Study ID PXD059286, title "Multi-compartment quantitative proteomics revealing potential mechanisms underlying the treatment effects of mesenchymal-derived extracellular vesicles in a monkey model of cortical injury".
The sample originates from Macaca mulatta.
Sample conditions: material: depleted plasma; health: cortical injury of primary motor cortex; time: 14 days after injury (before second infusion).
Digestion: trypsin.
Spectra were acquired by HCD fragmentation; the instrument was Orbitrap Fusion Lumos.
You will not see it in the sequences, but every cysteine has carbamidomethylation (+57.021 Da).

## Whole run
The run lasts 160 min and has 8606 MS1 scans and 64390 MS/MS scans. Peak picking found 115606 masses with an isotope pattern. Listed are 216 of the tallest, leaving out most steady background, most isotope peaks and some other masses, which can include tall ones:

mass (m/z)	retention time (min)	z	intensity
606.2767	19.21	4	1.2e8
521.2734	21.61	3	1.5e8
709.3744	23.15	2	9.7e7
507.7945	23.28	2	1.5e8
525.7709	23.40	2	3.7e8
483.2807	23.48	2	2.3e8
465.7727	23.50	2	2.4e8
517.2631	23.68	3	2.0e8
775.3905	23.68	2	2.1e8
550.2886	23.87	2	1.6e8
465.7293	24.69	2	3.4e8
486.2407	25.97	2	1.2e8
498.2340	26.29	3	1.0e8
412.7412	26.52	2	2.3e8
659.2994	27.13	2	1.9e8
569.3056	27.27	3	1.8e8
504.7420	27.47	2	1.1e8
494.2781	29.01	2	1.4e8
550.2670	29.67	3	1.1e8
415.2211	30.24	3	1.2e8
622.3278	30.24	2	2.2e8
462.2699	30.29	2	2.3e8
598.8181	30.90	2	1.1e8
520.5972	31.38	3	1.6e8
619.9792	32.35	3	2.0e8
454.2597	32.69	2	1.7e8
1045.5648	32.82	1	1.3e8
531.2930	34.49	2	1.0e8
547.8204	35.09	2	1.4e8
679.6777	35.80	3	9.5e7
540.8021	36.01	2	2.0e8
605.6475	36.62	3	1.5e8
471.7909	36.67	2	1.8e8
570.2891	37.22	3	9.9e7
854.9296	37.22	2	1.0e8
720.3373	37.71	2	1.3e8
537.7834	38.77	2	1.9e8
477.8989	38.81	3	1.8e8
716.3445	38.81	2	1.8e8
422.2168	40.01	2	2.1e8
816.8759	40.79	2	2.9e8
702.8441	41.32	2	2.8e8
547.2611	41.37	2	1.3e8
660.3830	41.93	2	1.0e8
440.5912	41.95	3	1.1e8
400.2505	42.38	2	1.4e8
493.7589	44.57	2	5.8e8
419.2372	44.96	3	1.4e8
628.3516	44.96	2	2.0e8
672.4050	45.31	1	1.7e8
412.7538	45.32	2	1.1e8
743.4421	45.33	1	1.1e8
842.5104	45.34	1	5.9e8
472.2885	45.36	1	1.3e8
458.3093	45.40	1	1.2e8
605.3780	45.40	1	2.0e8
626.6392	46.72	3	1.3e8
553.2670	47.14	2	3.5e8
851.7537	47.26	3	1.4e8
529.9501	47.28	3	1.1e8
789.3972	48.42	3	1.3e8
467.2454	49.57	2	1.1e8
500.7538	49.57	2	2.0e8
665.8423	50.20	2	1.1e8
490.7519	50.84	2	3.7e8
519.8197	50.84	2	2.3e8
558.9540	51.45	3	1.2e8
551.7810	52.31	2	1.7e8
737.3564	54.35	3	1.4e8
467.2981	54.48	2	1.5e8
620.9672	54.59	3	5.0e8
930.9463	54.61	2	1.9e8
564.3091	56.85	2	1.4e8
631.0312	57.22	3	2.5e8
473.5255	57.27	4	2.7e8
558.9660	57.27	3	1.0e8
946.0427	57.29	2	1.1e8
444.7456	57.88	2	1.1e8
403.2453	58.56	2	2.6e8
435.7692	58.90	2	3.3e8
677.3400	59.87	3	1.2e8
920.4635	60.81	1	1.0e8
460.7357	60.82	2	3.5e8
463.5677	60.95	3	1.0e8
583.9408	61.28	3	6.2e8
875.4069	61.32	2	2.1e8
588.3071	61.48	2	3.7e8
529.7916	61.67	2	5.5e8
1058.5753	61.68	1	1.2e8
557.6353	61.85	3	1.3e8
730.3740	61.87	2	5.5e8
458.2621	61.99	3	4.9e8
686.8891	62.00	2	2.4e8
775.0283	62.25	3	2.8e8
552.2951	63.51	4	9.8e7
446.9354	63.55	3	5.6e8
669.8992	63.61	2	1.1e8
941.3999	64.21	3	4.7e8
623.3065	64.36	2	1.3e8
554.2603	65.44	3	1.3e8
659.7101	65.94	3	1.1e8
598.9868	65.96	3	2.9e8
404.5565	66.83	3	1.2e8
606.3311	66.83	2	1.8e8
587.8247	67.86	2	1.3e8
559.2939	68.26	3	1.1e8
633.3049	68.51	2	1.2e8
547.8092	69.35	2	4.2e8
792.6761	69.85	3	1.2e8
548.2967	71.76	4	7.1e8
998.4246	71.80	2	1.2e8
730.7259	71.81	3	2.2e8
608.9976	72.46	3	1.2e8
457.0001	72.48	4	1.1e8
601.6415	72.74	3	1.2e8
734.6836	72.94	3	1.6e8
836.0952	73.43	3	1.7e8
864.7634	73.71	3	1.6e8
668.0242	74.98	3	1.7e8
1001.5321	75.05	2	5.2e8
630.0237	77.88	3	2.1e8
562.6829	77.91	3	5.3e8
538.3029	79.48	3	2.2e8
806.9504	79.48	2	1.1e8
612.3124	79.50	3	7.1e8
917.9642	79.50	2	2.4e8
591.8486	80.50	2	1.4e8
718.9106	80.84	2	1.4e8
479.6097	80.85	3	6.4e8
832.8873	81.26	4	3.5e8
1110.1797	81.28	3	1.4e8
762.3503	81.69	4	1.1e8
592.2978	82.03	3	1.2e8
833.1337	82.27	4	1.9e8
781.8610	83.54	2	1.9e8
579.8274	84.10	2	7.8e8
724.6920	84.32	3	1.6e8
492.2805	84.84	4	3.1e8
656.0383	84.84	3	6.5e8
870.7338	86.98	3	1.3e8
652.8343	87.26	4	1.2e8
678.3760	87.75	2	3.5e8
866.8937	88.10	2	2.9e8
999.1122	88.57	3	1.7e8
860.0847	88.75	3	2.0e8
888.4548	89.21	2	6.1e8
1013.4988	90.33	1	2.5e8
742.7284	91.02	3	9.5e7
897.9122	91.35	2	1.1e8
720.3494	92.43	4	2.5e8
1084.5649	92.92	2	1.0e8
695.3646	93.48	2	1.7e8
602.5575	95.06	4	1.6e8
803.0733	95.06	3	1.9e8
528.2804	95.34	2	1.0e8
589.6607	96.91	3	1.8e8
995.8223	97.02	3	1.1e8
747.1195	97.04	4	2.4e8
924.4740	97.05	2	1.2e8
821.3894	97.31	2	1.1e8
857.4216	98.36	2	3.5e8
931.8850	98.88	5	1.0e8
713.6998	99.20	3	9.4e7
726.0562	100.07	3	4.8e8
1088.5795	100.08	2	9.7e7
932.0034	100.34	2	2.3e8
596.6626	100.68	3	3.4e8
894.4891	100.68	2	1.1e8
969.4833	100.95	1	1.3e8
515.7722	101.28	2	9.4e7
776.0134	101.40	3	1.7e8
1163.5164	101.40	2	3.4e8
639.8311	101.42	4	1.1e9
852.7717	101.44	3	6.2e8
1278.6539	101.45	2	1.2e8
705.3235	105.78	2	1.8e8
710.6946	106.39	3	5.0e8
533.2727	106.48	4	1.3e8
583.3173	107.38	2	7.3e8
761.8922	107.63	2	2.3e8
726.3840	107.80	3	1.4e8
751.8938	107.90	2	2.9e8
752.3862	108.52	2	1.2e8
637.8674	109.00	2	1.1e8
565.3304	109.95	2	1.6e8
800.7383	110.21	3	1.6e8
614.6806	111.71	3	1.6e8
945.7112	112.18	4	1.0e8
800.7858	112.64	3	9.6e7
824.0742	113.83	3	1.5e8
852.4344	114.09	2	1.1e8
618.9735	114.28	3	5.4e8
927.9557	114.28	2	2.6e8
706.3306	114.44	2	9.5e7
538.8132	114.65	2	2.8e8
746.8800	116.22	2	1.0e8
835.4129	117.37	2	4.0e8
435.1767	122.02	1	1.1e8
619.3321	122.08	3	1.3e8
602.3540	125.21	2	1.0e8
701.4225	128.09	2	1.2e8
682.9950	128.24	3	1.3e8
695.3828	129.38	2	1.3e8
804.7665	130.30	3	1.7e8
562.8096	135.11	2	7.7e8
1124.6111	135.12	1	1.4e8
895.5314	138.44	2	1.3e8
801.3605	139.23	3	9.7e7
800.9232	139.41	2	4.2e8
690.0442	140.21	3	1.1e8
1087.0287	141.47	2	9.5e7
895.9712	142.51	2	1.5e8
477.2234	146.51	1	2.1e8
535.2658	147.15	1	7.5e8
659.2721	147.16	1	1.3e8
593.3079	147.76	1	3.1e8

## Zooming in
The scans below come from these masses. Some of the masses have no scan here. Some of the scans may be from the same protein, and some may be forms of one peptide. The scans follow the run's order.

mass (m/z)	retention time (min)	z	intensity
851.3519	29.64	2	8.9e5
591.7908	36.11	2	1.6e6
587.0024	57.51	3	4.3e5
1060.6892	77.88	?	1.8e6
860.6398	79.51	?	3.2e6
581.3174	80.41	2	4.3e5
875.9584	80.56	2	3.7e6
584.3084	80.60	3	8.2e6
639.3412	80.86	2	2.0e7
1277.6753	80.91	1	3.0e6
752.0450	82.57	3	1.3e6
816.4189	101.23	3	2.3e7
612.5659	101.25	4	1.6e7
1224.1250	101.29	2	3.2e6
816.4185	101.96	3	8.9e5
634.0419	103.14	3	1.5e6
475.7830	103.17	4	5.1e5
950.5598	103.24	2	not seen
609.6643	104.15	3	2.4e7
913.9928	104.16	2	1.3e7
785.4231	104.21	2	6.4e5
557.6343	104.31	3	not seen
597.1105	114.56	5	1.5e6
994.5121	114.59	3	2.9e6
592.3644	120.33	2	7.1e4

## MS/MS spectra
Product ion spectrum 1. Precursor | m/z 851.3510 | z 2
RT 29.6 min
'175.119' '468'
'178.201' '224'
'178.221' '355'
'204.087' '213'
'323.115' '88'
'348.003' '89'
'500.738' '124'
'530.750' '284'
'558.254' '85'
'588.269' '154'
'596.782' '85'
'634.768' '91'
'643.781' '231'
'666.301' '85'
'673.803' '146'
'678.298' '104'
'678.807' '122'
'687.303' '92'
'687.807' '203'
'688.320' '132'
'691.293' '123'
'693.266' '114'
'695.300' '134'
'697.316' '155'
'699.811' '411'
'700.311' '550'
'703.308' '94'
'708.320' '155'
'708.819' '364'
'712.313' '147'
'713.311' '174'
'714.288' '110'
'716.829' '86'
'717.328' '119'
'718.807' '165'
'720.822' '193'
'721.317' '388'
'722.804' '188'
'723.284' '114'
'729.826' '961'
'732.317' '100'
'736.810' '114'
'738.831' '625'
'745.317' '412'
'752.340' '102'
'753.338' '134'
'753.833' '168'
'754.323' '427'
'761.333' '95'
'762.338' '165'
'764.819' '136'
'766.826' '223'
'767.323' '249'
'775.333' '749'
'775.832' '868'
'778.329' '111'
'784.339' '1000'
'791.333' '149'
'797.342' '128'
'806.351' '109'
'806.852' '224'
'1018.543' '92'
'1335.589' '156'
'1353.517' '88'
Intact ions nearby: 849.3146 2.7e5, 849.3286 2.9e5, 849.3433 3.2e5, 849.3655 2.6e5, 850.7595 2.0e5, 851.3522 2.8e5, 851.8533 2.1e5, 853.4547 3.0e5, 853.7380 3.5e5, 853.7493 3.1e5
Likeliest peptide: not identified

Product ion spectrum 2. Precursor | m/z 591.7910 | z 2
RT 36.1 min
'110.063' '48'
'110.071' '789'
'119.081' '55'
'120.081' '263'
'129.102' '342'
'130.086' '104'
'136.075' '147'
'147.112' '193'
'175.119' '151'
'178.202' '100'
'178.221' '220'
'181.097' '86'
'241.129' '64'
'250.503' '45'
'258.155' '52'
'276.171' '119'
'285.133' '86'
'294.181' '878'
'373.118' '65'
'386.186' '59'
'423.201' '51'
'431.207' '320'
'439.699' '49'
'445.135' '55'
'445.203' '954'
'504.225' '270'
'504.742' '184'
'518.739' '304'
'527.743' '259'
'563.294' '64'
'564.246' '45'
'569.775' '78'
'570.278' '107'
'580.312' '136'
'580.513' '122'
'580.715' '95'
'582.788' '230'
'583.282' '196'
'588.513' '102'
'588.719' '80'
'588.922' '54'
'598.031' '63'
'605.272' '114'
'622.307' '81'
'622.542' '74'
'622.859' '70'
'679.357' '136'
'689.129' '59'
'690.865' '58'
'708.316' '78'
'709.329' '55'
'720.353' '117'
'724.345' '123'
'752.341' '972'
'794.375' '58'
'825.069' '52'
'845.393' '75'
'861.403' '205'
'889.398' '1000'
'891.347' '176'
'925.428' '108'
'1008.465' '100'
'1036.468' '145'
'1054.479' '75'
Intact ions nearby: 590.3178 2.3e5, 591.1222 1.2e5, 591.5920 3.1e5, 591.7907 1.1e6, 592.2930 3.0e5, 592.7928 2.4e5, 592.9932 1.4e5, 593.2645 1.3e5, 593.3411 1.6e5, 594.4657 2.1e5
Likeliest peptide: TRMDTFHFK
Conf.: high
Could also be: none found
Peak annotations: {"110.071": "imm(H)", "120.081": "imm(F)", "129.102": "y1-H2O", "130.086": "y1-NH3", "147.112": "y1", "241.129": "b2-NH3", "258.155": "b2", "276.171": "y2-H2O", "285.133": "internal FH", "294.181": "y2", "386.186": "internal TFH", "445.203": "b7++", "504.225": "b4", "518.739": "b8++", "582.788": "prec-H2O++", "583.282": "prec-NH3++", "605.272": "b5", "679.357": "y5", "724.345": "a6", "752.341": "b6", "861.403": "a7", "889.398": "b7", "925.428": "y7", "1036.468": "b8"}

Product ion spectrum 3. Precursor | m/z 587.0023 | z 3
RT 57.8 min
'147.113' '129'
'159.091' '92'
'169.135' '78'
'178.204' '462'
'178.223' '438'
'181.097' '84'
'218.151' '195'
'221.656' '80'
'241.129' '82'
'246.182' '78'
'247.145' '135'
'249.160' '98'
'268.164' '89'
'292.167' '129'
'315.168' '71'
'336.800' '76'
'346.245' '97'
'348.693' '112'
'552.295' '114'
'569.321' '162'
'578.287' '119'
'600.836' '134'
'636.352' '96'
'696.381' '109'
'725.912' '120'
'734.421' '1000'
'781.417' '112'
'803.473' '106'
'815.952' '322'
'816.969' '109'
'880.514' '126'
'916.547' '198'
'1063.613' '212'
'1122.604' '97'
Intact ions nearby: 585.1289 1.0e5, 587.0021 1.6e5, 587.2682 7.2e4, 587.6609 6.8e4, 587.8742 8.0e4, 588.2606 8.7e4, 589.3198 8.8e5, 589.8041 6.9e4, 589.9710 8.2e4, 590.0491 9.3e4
Likeliest peptide: KYPVAHFIDQTLKAK
Conf.: high
Could also be: none found
Peak annotations: {"147.113": "y1", "218.151": "y2", "221.656": "y4-NH3++", "268.164": "internal PVA", "292.167": "b2", "346.245": "y3", "348.693": "b6++", "552.295": "internal PVAHF", "600.836": "y10++", "636.352": "y11++", "696.381": "b6", "725.912": "y13-NH3++", "734.421": "y13++", "803.473": "y7", "815.952": "y14++", "916.547": "y8", "1063.613": "y9"}

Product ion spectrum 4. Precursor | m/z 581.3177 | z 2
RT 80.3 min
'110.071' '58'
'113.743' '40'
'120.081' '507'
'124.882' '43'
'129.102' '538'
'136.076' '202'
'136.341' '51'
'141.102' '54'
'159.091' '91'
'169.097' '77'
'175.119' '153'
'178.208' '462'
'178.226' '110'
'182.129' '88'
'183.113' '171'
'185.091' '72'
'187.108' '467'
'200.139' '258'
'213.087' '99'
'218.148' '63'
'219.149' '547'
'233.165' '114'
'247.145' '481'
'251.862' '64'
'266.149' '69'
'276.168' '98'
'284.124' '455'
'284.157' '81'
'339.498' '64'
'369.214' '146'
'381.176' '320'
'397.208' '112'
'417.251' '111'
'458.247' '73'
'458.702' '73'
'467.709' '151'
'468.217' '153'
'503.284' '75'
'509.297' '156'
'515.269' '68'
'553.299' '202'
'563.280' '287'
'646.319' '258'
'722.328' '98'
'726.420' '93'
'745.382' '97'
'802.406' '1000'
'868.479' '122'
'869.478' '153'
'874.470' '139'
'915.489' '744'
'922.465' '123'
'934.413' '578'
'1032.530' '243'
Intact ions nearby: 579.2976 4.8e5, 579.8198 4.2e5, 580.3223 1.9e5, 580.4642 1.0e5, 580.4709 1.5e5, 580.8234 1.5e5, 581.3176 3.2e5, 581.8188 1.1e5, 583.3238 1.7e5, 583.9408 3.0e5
Likeliest peptide: VFIGVNDLER
Conf.: high
Could also be: none found
Peak annotations: {"120.081": "imm(F)", "175.119": "y1", "219.149": "a2", "247.145": "b2", "417.251": "b4", "458.247": "y8++", "646.319": "y5", "745.382": "b7", "802.406": "y7", "915.489": "y8"}

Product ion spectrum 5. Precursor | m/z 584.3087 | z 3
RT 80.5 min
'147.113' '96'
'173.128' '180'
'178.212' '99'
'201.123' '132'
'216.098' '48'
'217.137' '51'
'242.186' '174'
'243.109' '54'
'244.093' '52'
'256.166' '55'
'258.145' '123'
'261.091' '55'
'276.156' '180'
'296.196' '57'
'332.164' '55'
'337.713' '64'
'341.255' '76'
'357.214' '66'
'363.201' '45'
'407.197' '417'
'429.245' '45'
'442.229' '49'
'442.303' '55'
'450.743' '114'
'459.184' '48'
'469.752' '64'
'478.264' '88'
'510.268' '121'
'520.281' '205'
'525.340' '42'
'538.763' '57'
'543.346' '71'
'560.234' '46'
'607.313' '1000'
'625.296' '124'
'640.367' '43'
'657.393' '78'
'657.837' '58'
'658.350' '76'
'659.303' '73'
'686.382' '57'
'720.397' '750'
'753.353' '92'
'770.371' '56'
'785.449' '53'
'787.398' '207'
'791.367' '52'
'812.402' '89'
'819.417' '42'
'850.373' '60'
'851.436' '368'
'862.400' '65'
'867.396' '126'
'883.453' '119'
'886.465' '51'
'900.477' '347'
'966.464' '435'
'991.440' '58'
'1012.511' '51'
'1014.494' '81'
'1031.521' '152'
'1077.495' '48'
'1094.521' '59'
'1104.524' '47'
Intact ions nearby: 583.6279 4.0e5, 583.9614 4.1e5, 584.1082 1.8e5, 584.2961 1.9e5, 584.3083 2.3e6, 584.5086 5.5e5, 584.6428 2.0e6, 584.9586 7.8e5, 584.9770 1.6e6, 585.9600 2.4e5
Likeliest peptide: IKVTTNQDMLSIMEK
Conf.: high
Could also be: none found
Peak annotations: {"147.113": "y1", "173.128": "internal VT-CO", "201.123": "internal VT", "216.098": "internal TN", "242.186": "b2", "243.109": "internal NQ", "244.093": "internal QD", "258.145": "y2-H2O", "261.091": "internal ME", "276.156": "y2", "332.164": "internal MLS", "341.255": "b3", "407.197": "y3", "442.229": "b8-NH3++", "442.303": "b4", "450.743": "b8++", "459.184": "internal TNQD", "520.281": "y4", "525.340": "b5-H2O", "538.763": "y9-H2O++", "543.346": "b5", "607.313": "y5", "640.367": "b6-NH3", "657.393": "b6", "720.397": "y6", "785.449": "b7", "819.417": "y14++", "851.436": "y7", "883.453": "b8-NH3", "900.477": "b8", "966.464": "y8", "1014.494": "b9-NH3", "1031.521": "b9", "1077.495": "y9-NH3", "1094.521": "y9"}

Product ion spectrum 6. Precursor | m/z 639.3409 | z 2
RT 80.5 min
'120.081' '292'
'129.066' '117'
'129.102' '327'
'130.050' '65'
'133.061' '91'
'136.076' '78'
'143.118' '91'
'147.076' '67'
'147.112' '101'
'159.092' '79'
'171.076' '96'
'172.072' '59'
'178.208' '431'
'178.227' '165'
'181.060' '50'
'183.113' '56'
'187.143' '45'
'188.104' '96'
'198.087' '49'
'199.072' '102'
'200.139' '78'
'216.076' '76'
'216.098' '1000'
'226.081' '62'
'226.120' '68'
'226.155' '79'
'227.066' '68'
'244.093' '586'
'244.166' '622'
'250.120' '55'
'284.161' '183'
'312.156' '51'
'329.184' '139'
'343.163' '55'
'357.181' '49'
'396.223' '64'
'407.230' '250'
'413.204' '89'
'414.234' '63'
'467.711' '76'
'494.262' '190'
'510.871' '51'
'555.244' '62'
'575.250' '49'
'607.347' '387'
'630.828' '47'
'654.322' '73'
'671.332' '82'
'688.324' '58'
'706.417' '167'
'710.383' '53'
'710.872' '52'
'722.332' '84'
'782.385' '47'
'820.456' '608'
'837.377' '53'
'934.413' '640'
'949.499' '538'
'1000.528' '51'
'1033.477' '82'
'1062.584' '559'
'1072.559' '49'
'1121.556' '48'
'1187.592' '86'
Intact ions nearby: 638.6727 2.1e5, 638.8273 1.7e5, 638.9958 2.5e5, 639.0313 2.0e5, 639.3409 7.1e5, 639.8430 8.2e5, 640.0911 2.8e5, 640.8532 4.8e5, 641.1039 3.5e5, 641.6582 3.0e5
Likeliest peptide: TNLENVLSYPK
Conf.: high
Could also be: none found
Peak annotations: {"129.102": "y1-H2O", "136.076": "imm(Y)", "147.112": "y1", "188.104": "a2", "198.087": "b2-H2O", "199.072": "b2-NH3", "216.098": "b2", "226.081": "internal EN-H2O", "226.155": "y2-H2O", "244.093": "internal EN", "244.166": "y2", "312.156": "b3-NH3", "329.184": "b3", "343.163": "internal ENV", "407.230": "y3", "414.234": "internal NVLS", "494.262": "y4", "555.244": "b5-NH3", "607.347": "y5", "630.828": "prec-NH3++", "671.332": "b6", "706.417": "y6", "820.456": "y7", "949.499": "y8", "1062.584": "y9"}

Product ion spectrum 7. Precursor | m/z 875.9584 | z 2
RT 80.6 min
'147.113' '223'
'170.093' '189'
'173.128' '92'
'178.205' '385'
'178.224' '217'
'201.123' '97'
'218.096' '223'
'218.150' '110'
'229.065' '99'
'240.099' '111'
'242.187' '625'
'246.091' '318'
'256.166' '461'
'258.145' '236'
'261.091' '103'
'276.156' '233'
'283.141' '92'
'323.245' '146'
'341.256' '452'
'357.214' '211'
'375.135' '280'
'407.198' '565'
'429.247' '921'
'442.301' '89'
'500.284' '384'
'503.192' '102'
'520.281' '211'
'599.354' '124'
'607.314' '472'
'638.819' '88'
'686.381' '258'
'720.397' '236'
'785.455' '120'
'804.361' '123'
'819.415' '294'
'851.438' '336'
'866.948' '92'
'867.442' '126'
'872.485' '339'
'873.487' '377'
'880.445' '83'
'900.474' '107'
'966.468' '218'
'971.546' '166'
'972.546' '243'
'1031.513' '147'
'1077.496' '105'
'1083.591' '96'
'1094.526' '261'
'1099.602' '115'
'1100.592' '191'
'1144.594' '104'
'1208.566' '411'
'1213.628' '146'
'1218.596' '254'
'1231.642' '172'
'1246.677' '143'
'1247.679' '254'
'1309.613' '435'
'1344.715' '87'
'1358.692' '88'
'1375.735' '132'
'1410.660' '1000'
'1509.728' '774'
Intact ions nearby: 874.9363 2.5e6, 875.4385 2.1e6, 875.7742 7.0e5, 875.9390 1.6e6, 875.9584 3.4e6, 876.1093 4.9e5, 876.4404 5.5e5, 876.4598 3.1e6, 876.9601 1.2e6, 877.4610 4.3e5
The same neutral mass as scan 5, in a different charge state and at about the same time. The peaks in common include scan 5's y3, y4, y5, y6, y7, y8, y9 and y14++.
Likeliest peptide: IKVTTNQDMLSIMEK
Conf.: high
Could also be: none found
Peak annotations: {"147.113": "y1", "173.128": "internal VT-CO", "201.123": "internal VT", "242.187": "b2", "258.145": "y2-H2O", "261.091": "internal ME", "276.156": "y2", "323.245": "b3-H2O", "341.256": "b3", "407.198": "y3", "442.301": "b4", "520.281": "y4", "607.314": "y5", "720.397": "y6", "785.455": "b7", "819.415": "y14++", "851.438": "y7", "866.948": "prec-H2O++", "867.442": "prec-NH3++", "900.474": "b8", "966.468": "y8", "1031.513": "b9", "1077.496": "y9-NH3", "1094.526": "y9", "1144.594": "b10", "1208.566": "y10", "1213.628": "b11-H2O", "1231.642": "b11", "1309.613": "y11", "1344.715": "b12", "1410.660": "y12", "1509.728": "y13"}
Probably co-isolated: NMEQFQVSVSVAPNAK (2+), giving y2 218.150, b2 246.091, b3 375.135, y4 429.247, y5 500.284, b4 503.192, y6 599.354, y7 686.381, y9 872.485, y12 1246.677

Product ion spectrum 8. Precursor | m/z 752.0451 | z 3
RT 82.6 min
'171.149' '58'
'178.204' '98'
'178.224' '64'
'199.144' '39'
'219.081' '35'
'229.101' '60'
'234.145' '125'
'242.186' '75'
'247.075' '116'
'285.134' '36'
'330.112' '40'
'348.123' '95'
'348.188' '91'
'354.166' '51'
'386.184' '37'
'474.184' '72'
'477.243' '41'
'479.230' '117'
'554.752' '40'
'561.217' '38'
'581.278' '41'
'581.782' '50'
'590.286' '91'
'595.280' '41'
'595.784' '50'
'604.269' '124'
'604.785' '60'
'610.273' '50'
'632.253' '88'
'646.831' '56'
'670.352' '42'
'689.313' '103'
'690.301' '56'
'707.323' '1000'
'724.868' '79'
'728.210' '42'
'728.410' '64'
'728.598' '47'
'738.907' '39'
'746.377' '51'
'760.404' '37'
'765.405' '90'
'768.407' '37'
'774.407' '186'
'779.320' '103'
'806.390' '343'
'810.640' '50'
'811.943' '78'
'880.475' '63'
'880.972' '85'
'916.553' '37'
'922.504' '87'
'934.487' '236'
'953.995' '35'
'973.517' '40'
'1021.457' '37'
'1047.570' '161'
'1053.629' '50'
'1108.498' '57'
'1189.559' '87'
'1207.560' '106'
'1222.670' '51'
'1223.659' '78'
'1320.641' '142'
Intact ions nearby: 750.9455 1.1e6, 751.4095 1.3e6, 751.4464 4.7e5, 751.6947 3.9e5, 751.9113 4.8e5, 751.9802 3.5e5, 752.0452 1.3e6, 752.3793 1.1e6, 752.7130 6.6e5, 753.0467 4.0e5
Likeliest peptide: MDTFHFKNSVIKVPMMNSK
Conf.: high
Could also be: none found
Peak annotations: {"219.081": "a2", "229.101": "internal PM", "234.145": "y2", "242.186": "internal IK", "247.075": "b2", "285.134": "internal FH", "330.112": "b3-H2O", "348.123": "b3", "348.188": "y3", "354.166": "y6++", "386.184": "internal TFH", "474.184": "internal PMMN", "477.243": "internal FKNS", "479.230": "y4", "554.752": "b9++", "561.217": "internal PMMNS", "595.280": "b10-H2O++", "595.784": "b10-H2O++ isotope", "610.273": "y5", "632.253": "b5", "689.313": "y6-H2O", "690.301": "y6-NH3", "707.323": "y6", "724.868": "b12++", "746.377": "prec-NH3+++", "765.405": "b13-H2O++", "774.407": "b13++", "779.320": "b6", "806.390": "y7", "811.943": "y14++", "880.475": "y15++", "880.972": "y15++ isotope", "934.487": "y8", "1021.457": "b8", "1047.570": "y9", "1108.498": "b9", "1189.559": "b10-H2O", "1207.560": "b10", "1320.641": "b11"}

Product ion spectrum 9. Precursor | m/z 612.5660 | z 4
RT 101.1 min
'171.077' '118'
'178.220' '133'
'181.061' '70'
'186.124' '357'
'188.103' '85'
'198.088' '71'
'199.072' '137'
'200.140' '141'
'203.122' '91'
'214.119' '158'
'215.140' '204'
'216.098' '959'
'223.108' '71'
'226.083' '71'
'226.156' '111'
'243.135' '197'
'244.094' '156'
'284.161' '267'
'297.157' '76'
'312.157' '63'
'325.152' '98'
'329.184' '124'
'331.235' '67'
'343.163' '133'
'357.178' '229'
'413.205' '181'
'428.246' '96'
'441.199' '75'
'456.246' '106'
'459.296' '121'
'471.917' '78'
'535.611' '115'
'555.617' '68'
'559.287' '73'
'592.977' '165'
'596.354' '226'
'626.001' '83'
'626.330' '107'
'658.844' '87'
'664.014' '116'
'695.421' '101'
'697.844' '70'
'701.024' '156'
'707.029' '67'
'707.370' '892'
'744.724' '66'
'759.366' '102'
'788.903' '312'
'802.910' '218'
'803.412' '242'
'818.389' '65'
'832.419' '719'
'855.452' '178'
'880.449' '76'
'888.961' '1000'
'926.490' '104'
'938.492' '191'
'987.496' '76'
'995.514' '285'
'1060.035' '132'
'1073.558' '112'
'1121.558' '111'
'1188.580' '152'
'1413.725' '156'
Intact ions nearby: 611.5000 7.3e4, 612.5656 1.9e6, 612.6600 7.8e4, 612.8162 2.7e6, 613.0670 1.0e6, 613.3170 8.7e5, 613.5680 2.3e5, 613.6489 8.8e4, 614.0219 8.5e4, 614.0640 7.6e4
Relative to scan 6, the neutral mass is about 1169.57 Da heavier. The peaks in common include scan 6's b2 and b3. Shifted by that mass: that scan's y2 to 1413.725 (y12 here).
Likeliest peptide: TNLENVLSYPKDFACVHQALK
Conf.: high
Could also be: none found
Peak annotations: {"186.124": "internal NV-CO", "188.103": "a2", "198.088": "b2-H2O", "199.072": "b2-NH3", "214.119": "internal NV", "215.140": "internal LE-CO", "216.098": "b2", "226.083": "internal EN-H2O", "226.156": "internal PK", "243.135": "internal LE", "244.094": "internal EN", "312.157": "b3-NH3", "325.152": "internal ENV-H2O", "329.184": "b3", "331.235": "y3", "343.163": "internal ENV", "357.178": "internal NLE", "441.199": "b4-NH3", "456.246": "internal LENV", "459.296": "y4", "471.917": "y12+++", "559.287": "internal PKDFA", "592.977": "y15+++", "596.354": "y5", "626.001": "y16+++", "658.844": "y11++", "664.014": "y17+++", "695.421": "y6", "707.029": "y18+++", "707.370": "y12++", "744.724": "y19+++", "788.903": "y13++", "832.419": "y14++", "855.452": "y7", "880.449": "y15-NH3++", "888.961": "y15++", "926.490": "y8", "938.492": "y16++", "995.514": "y17++", "1060.035": "y18++", "1073.558": "y9", "1188.580": "y10", "1413.725": "y12"}

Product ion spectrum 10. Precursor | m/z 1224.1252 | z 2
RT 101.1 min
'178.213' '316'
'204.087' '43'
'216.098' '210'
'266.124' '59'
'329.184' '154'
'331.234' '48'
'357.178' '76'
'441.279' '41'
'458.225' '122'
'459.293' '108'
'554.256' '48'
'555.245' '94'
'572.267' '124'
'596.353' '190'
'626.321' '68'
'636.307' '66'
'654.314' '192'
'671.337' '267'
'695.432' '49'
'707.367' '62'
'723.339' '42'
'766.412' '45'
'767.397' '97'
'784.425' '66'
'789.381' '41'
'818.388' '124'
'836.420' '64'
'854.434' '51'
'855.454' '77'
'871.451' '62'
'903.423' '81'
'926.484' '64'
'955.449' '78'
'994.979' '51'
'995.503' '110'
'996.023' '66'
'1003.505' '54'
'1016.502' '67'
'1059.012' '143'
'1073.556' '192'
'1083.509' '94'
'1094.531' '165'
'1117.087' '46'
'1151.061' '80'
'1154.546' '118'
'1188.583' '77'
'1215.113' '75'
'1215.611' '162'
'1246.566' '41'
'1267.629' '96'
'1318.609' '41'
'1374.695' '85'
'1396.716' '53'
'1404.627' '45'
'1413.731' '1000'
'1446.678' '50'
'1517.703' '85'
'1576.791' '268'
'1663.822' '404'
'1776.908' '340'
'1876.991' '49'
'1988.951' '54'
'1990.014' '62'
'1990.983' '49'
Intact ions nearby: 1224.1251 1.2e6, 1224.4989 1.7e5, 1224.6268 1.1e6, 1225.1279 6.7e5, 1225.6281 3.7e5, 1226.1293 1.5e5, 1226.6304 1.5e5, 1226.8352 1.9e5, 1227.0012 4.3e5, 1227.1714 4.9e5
The same neutral mass as scan 9, in a different charge state and at about the same time. Shared peaks include scan 9's y5, y7, y8, y9, y10, y12, y12++ and y17++.
Likeliest peptide: TNLENVLSYPKDFACVHQALK
Conf.: high
Could also be: none found
Peak annotations: {"216.098": "b2", "266.124": "internal HQ", "329.184": "b3", "331.234": "y3", "357.178": "internal NLE", "441.279": "y4-H2O", "458.225": "b4", "459.293": "y4", "554.256": "b5-H2O", "555.245": "b5-NH3", "572.267": "b5", "596.353": "y5", "654.314": "b6-NH3", "671.337": "b6", "707.367": "y12++", "766.412": "b7-H2O", "767.397": "b7-NH3", "784.425": "b7", "854.434": "b8-NH3", "855.454": "y7", "871.451": "b8", "926.484": "y8", "994.979": "b17++", "995.503": "y17++", "1016.502": "b9-H2O", "1059.012": "b18++", "1073.556": "y9", "1094.531": "b19++", "1151.061": "b20++", "1188.583": "y10", "1215.113": "prec-H2O++", "1215.611": "prec-NH3++", "1374.695": "b12", "1396.716": "y12-NH3", "1413.731": "y12", "1576.791": "y13", "1663.822": "y14", "1776.908": "y15", "1988.951": "b17", "1990.014": "y17"}

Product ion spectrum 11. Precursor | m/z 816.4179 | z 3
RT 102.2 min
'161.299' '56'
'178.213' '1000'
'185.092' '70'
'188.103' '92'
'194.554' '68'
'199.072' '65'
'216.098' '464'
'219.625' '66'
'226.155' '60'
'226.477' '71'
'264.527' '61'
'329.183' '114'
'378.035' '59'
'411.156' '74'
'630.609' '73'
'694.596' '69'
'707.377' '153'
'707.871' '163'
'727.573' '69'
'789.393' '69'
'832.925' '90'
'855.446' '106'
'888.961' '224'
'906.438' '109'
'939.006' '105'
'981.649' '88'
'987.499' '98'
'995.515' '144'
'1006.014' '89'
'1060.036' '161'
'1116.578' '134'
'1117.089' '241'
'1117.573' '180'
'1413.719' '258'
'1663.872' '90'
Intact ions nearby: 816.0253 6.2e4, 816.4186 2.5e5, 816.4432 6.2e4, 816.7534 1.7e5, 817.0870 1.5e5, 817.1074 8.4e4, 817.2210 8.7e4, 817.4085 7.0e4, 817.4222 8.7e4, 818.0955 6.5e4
Same neutral mass as scan 9, at another charge. The peaks in common include that scan's b2, b3, y7, y12, y12++, y15++, y17++ and y18++.
Likeliest peptide: TNLENVLSYPKDFACVHQALK
Conf.: fairly high
Could also be: none found
Peak annotations: {"188.103": "a2", "199.072": "b2-NH3", "216.098": "b2", "329.183": "b3", "707.377": "y12++", "855.446": "y7", "888.961": "y15++", "995.515": "y17++", "1060.036": "y18++", "1116.578": "y19++", "1117.089": "y19++ isotope", "1413.719": "y12"}

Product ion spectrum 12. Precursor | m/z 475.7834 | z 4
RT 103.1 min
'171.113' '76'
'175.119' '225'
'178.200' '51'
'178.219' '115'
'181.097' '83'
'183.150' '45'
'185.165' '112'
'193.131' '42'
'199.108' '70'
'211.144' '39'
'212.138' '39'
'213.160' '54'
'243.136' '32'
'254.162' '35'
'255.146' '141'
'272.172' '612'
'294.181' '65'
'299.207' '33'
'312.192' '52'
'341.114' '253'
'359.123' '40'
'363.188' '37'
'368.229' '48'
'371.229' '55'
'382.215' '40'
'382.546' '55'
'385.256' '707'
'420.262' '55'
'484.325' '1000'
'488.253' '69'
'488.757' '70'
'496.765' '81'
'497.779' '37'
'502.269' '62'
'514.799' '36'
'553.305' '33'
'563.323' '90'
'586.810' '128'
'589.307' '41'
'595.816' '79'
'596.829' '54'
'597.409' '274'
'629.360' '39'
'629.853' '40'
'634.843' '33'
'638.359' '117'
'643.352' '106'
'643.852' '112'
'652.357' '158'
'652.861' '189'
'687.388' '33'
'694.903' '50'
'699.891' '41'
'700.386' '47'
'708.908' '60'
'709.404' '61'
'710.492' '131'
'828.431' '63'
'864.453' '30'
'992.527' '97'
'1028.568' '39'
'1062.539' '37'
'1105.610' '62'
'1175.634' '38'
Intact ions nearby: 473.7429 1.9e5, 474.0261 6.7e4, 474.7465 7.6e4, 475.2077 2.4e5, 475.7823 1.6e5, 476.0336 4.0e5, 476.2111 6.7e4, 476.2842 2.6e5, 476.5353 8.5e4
Likeliest peptide: KLEMSKFQPTLLVLPR
Conf.: high
Could also be: none found
Peak annotations: {"171.113": "internal PT-CO", "175.119": "y1", "181.097": "internal PT-H2O", "183.150": "internal LP-CO", "185.165": "internal LV-CO", "193.131": "y3++", "199.108": "internal PT", "211.144": "internal LP", "213.160": "internal LV", "243.136": "internal LE", "254.162": "y2-H2O", "255.146": "y2-NH3", "272.172": "y2", "294.181": "internal PTL-H2O", "299.207": "y5++", "312.192": "internal PTL", "368.229": "y3-NH3", "371.229": "b3", "385.256": "y3", "484.325": "y4", "488.253": "b8-NH3++", "488.757": "b8-NH3++ isotope", "496.765": "b8++", "502.269": "b4", "586.810": "b10-H2O++", "589.307": "b5", "595.816": "b10++", "597.409": "y5", "643.352": "b11-H2O++", "643.852": "b11-H2O++ isotope", "652.357": "b11++", "652.861": "b11++ isotope", "699.891": "b12-H2O++", "700.386": "b12-NH3++", "710.492": "y6", "992.527": "b8"}

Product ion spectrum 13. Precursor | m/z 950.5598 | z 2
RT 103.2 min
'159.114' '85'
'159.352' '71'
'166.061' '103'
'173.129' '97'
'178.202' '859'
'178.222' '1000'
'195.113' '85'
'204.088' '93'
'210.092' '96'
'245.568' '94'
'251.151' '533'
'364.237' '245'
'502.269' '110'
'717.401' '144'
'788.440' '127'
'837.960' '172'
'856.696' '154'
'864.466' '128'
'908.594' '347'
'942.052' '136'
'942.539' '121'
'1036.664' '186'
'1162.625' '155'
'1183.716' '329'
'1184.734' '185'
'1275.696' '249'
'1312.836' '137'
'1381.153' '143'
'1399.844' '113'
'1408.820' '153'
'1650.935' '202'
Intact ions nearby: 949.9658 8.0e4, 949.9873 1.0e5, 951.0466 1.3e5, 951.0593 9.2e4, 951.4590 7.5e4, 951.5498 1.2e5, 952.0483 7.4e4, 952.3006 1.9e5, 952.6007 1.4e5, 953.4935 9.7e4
Likeliest peptide: KLEMSKFQPTLLVLPR
Conf.: fairly high
Could also be: none found
Peak annotations: {"502.269": "b4", "717.401": "b6", "864.466": "b7", "908.594": "y8", "942.052": "prec-NH3++", "1036.664": "y9", "1183.716": "y10"}

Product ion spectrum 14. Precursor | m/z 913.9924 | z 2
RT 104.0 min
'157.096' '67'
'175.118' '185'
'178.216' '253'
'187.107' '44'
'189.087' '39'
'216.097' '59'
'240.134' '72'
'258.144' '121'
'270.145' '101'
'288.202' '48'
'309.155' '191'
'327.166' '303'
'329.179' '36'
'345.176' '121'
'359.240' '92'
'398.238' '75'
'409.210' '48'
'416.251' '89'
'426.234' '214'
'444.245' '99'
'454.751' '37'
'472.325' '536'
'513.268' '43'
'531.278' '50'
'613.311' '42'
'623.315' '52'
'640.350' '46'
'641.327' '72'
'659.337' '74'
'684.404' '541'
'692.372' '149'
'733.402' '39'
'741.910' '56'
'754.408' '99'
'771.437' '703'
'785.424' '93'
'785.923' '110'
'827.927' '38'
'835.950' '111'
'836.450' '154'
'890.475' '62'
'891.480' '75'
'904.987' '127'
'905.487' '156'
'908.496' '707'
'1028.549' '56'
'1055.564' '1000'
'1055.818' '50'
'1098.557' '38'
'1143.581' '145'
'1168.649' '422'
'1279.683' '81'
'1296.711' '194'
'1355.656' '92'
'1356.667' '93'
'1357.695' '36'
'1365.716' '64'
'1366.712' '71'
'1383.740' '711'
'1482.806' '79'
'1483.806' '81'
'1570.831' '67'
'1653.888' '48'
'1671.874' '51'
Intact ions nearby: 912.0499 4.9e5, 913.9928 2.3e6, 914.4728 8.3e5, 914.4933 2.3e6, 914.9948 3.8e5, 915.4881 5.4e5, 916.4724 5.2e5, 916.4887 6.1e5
Likeliest peptide: GVTSVSQIFHSPDLAIR
Conf.: high
Could also be: none found
Peak annotations: {"157.096": "b2", "175.118": "y1", "187.107": "internal SV", "189.087": "internal TS", "216.097": "internal SQ", "240.134": "b3-H2O", "258.144": "b3", "288.202": "y2", "327.166": "b4-H2O", "329.179": "internal SQI", "345.176": "b4", "359.240": "y3", "416.251": "a5", "426.234": "b5-H2O", "444.245": "b5", "454.751": "y8++", "472.325": "y4", "513.268": "b6-H2O", "531.278": "b6", "641.327": "b7-H2O", "659.337": "b7", "684.404": "y6", "692.372": "y12++", "741.910": "y13++", "754.408": "b8-H2O", "771.437": "y7", "785.424": "y14++", "785.923": "y14++ isotope", "835.950": "y15++", "836.450": "y15++ isotope", "904.987": "prec-H2O++", "905.487": "prec-NH3++", "908.496": "y8", "1055.564": "y9", "1143.581": "b11", "1168.649": "y10", "1279.683": "y11-NH3", "1296.711": "y11", "1355.656": "b13", "1356.667": "b13 isotope", "1366.712": "y12-NH3", "1383.740": "y12", "1482.806": "y13", "1483.806": "y13 isotope"}

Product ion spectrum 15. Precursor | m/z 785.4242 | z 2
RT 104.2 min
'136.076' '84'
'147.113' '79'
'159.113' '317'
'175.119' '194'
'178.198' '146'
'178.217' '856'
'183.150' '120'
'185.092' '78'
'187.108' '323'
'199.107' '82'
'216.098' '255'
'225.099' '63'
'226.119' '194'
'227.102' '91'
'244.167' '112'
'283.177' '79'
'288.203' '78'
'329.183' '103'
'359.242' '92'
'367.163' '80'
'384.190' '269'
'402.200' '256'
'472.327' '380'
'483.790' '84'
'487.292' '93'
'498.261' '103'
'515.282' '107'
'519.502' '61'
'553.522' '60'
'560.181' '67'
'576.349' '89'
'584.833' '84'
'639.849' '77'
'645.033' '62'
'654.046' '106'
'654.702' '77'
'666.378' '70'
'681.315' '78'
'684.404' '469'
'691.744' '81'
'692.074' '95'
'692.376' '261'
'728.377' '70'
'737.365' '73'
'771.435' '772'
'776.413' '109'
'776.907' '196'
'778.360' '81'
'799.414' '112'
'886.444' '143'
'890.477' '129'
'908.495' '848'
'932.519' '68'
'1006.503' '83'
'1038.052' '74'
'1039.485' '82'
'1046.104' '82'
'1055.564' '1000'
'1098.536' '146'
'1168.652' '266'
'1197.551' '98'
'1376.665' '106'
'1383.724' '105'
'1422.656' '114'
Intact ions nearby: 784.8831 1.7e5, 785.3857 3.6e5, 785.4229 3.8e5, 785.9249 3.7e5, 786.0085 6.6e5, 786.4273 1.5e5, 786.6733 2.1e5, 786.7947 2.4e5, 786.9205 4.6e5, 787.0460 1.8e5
Relative to scan 14, the neutral mass is about 257.14 Da lighter. Shared peaks include scan 14's y4, y6, y7, y8, y9, y10, y12 and y12++. Moved by the same mass: that scan's b5 to 187.108 (b2 here), b7 to 402.200 (b4 here), b11 to 886.444 (b8 here), b13 to 1098.536 (b10 here).
Likeliest peptide: SVSQIFHSPDLAIR
Conf.: high
Could also be: none found
Peak annotations: {"159.113": "a2", "175.119": "y1", "185.092": "internal SP", "187.108": "b2", "216.098": "internal SQ", "225.099": "internal HS", "288.203": "y2", "329.183": "internal SQI", "359.242": "y3", "384.190": "b4-H2O", "402.200": "b4", "472.327": "y4", "487.292": "a5", "498.261": "b5-NH3", "515.282": "b5", "584.833": "y10++", "639.849": "y11-H2O++", "684.404": "y6", "692.376": "y12++", "771.435": "y7", "776.413": "prec-H2O++", "776.907": "prec-NH3++", "799.414": "b7", "886.444": "b8", "890.477": "y8-H2O", "908.495": "y8", "1055.564": "y9", "1098.536": "b10", "1168.652": "y10", "1383.724": "y12"}

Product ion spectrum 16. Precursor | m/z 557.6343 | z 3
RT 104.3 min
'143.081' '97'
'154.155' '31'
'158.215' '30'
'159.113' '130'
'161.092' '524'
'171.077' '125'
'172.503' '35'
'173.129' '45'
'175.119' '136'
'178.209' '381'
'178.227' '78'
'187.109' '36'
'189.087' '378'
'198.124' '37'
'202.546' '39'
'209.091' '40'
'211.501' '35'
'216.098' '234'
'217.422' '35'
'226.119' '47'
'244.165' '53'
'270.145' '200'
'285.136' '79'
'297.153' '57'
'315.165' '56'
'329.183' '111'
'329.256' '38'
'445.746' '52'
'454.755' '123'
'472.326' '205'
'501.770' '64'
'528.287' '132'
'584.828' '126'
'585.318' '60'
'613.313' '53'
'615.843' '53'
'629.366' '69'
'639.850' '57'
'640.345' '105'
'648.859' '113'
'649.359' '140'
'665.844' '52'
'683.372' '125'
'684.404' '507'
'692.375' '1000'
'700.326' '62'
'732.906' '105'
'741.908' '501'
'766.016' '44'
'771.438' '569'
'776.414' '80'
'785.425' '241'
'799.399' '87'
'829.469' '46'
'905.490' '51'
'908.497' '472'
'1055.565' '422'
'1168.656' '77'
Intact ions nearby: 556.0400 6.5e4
Compared with scan 15, the neutral mass is about 101.05 Da heavier. The peaks in common include scan 15's y4, y6, y7, y8, y9, y10, y10++ and y12++.
Likeliest peptide: TSVSQIFHSPDLAIR
Conf.: high
Could also be: none found
Peak annotations: {"159.113": "internal SV-CO", "161.092": "a2", "171.077": "b2-H2O", "175.119": "y1", "187.109": "internal SV", "189.087": "b2", "216.098": "internal SQ", "270.145": "b3-H2O", "285.136": "internal FH", "315.165": "internal VSQ", "329.183": "internal SQI", "445.746": "y8-H2O++", "454.755": "y8++", "472.326": "y4", "528.287": "y9++", "584.828": "y10++", "639.850": "y11-H2O++", "640.345": "y11-NH3++", "648.859": "y11++", "649.359": "y11++ isotope", "683.372": "y12-H2O++", "684.404": "y6", "692.375": "y12++", "732.906": "y13-H2O++", "741.908": "y13++", "771.438": "y7", "776.414": "y14-H2O++", "785.425": "y14++", "908.497": "y8", "1055.565": "y9", "1168.656": "y10"}

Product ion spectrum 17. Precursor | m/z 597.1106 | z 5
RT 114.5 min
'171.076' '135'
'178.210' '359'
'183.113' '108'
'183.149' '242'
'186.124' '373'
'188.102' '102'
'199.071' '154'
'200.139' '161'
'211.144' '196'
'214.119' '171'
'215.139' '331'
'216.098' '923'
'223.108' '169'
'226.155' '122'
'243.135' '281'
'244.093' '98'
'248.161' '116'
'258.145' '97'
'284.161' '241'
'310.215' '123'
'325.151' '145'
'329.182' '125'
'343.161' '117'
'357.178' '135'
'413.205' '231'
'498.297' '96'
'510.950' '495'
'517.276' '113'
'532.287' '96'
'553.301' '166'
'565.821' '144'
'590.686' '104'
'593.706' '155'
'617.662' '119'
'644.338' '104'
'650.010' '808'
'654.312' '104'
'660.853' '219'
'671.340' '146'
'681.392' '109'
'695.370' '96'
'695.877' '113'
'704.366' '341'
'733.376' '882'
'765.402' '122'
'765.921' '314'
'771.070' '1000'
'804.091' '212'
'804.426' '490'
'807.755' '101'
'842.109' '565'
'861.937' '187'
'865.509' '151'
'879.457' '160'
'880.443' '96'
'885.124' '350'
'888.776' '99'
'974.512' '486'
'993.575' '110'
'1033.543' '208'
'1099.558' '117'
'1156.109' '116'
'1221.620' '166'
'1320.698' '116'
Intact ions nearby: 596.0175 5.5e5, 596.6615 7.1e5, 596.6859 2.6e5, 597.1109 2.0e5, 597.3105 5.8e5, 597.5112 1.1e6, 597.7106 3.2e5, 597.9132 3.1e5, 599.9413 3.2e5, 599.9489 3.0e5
Relative to scan 10, the neutral mass is about 534.28 Da heavier. Recurring here: that scan's b2, b3 and b6. Shifted by that mass, divided by the ion's charge: scan 10's y3 to 865.509 (y8 here), y4 to 993.575 (y9 here), y12++ to 974.512 (y17++ here).
Likeliest peptide: TNLENVLSYPKDFACVHQALKGFTTK
Conf.: high
Could also be: none found
Peak annotations: {"186.124": "internal KG", "188.102": "a2", "199.071": "b2-NH3", "214.119": "internal NV", "215.139": "internal LE-CO", "216.098": "b2", "226.155": "internal PK", "243.135": "internal LE", "244.093": "internal EN", "248.161": "y2", "325.151": "internal ENV-H2O", "329.182": "b3", "343.161": "internal ENV", "357.178": "internal NLE", "553.301": "y5", "565.821": "y10++", "593.706": "prec-NH3^5", "617.662": "y16+++", "650.010": "y17+++", "654.312": "b6-NH3", "671.340": "b6", "681.392": "y6", "695.370": "y12++", "695.877": "y12++ isotope", "704.366": "y18+++", "733.376": "y19+++", "771.070": "y20+++", "804.091": "y21+++", "804.426": "y14++", "842.109": "y22+++", "861.937": "y15++", "865.509": "y8", "885.124": "y23+++", "974.512": "y17++", "993.575": "y9", "1099.558": "y19++", "1156.109": "y20++"}
Probably co-isolated: SGIPIVTSPYQIHFTK (3+), giving b3 258.145, y4 532.287, y8 1033.543, y11 1320.698

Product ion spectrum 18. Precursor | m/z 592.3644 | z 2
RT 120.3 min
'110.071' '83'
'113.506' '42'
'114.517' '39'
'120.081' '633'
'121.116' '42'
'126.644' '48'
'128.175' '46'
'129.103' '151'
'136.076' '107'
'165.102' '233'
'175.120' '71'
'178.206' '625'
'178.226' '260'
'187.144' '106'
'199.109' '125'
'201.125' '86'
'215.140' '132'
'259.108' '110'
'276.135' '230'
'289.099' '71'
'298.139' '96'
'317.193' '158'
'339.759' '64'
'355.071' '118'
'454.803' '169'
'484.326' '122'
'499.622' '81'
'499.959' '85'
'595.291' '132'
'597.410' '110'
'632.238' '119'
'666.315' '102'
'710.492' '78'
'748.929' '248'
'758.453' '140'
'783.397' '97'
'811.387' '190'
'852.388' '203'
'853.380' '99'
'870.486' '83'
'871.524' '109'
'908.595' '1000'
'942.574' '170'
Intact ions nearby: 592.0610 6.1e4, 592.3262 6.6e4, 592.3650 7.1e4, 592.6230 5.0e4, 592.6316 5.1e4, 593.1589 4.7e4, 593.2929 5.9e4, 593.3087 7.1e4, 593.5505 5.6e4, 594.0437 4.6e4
Relative to scan 12, the neutral mass is about 716.39 Da lighter. Recurring here: that scan's y1, y4, y5 and y6. Shifted by that mass: that scan's b8 to 276.135 (b2 here).
Likeliest peptide: FQPTLLVLPR
Conf.: high
Could also be: none found
Peak annotations: {"120.081": "imm(F)", "175.120": "y1", "259.108": "b2-NH3", "276.135": "b2", "454.803": "y8++", "484.326": "y4", "597.410": "y5", "710.492": "y6", "908.595": "y8"}

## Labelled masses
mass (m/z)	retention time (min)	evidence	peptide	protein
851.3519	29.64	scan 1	no label	-
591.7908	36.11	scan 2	TRMDTFHFK	SERPING1
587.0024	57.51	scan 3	KYPVAHFIDQTLKAK	SERPING1
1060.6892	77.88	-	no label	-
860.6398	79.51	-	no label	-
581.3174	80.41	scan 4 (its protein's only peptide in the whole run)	VFIGVNDLER	Collectin liver protein 1 (A0A8J8XFE4) (rests on one peptide)
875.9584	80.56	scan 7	IKVTTNQDMLSIMEK	SERPING1
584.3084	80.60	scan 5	IKVTTNQDMLSIMEK	SERPING1
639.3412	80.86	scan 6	TNLENVLSYPK	SERPING1
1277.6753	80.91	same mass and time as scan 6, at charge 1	TNLENVLSYPK	SERPING1
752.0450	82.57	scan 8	MDTFHFKNSVIKVPMMNSK	SERPING1
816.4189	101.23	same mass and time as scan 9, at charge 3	TNLENVLSYPKDFACVHQALK	SERPING1
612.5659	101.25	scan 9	TNLENVLSYPKDFACVHQALK	SERPING1
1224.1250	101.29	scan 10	TNLENVLSYPKDFACVHQALK	SERPING1
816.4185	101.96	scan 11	TNLENVLSYPKDFACVHQALK	SERPING1
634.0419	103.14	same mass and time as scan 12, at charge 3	KLEMSKFQPTLLVLPR	SERPING1
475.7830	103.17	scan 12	KLEMSKFQPTLLVLPR	SERPING1
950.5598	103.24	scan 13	KLEMSKFQPTLLVLPR	SERPING1
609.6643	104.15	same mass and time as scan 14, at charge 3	GVTSVSQIFHSPDLAIR	SERPING1
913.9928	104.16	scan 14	GVTSVSQIFHSPDLAIR	SERPING1
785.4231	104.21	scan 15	SVSQIFHSPDLAIR	SERPING1
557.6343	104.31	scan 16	TSVSQIFHSPDLAIR	SERPING1
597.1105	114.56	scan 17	TNLENVLSYPKDFACVHQALKGFTTK	SERPING1
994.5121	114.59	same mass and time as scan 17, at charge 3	TNLENVLSYPKDFACVHQALKGFTTK	SERPING1
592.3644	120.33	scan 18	FQPTLLVLPR	SERPING1

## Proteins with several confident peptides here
- Scans 2, 3, 5, 6, 7, 8, 9, 10, 11, 12, 13, 14, 15, 16, 17 and 18: 12 peptides of Plasma protease C1 inhibitor (SERPING1, F7F4G6). These scans cover residues 318-360, 435-470 and 512-542 of its 627 residues.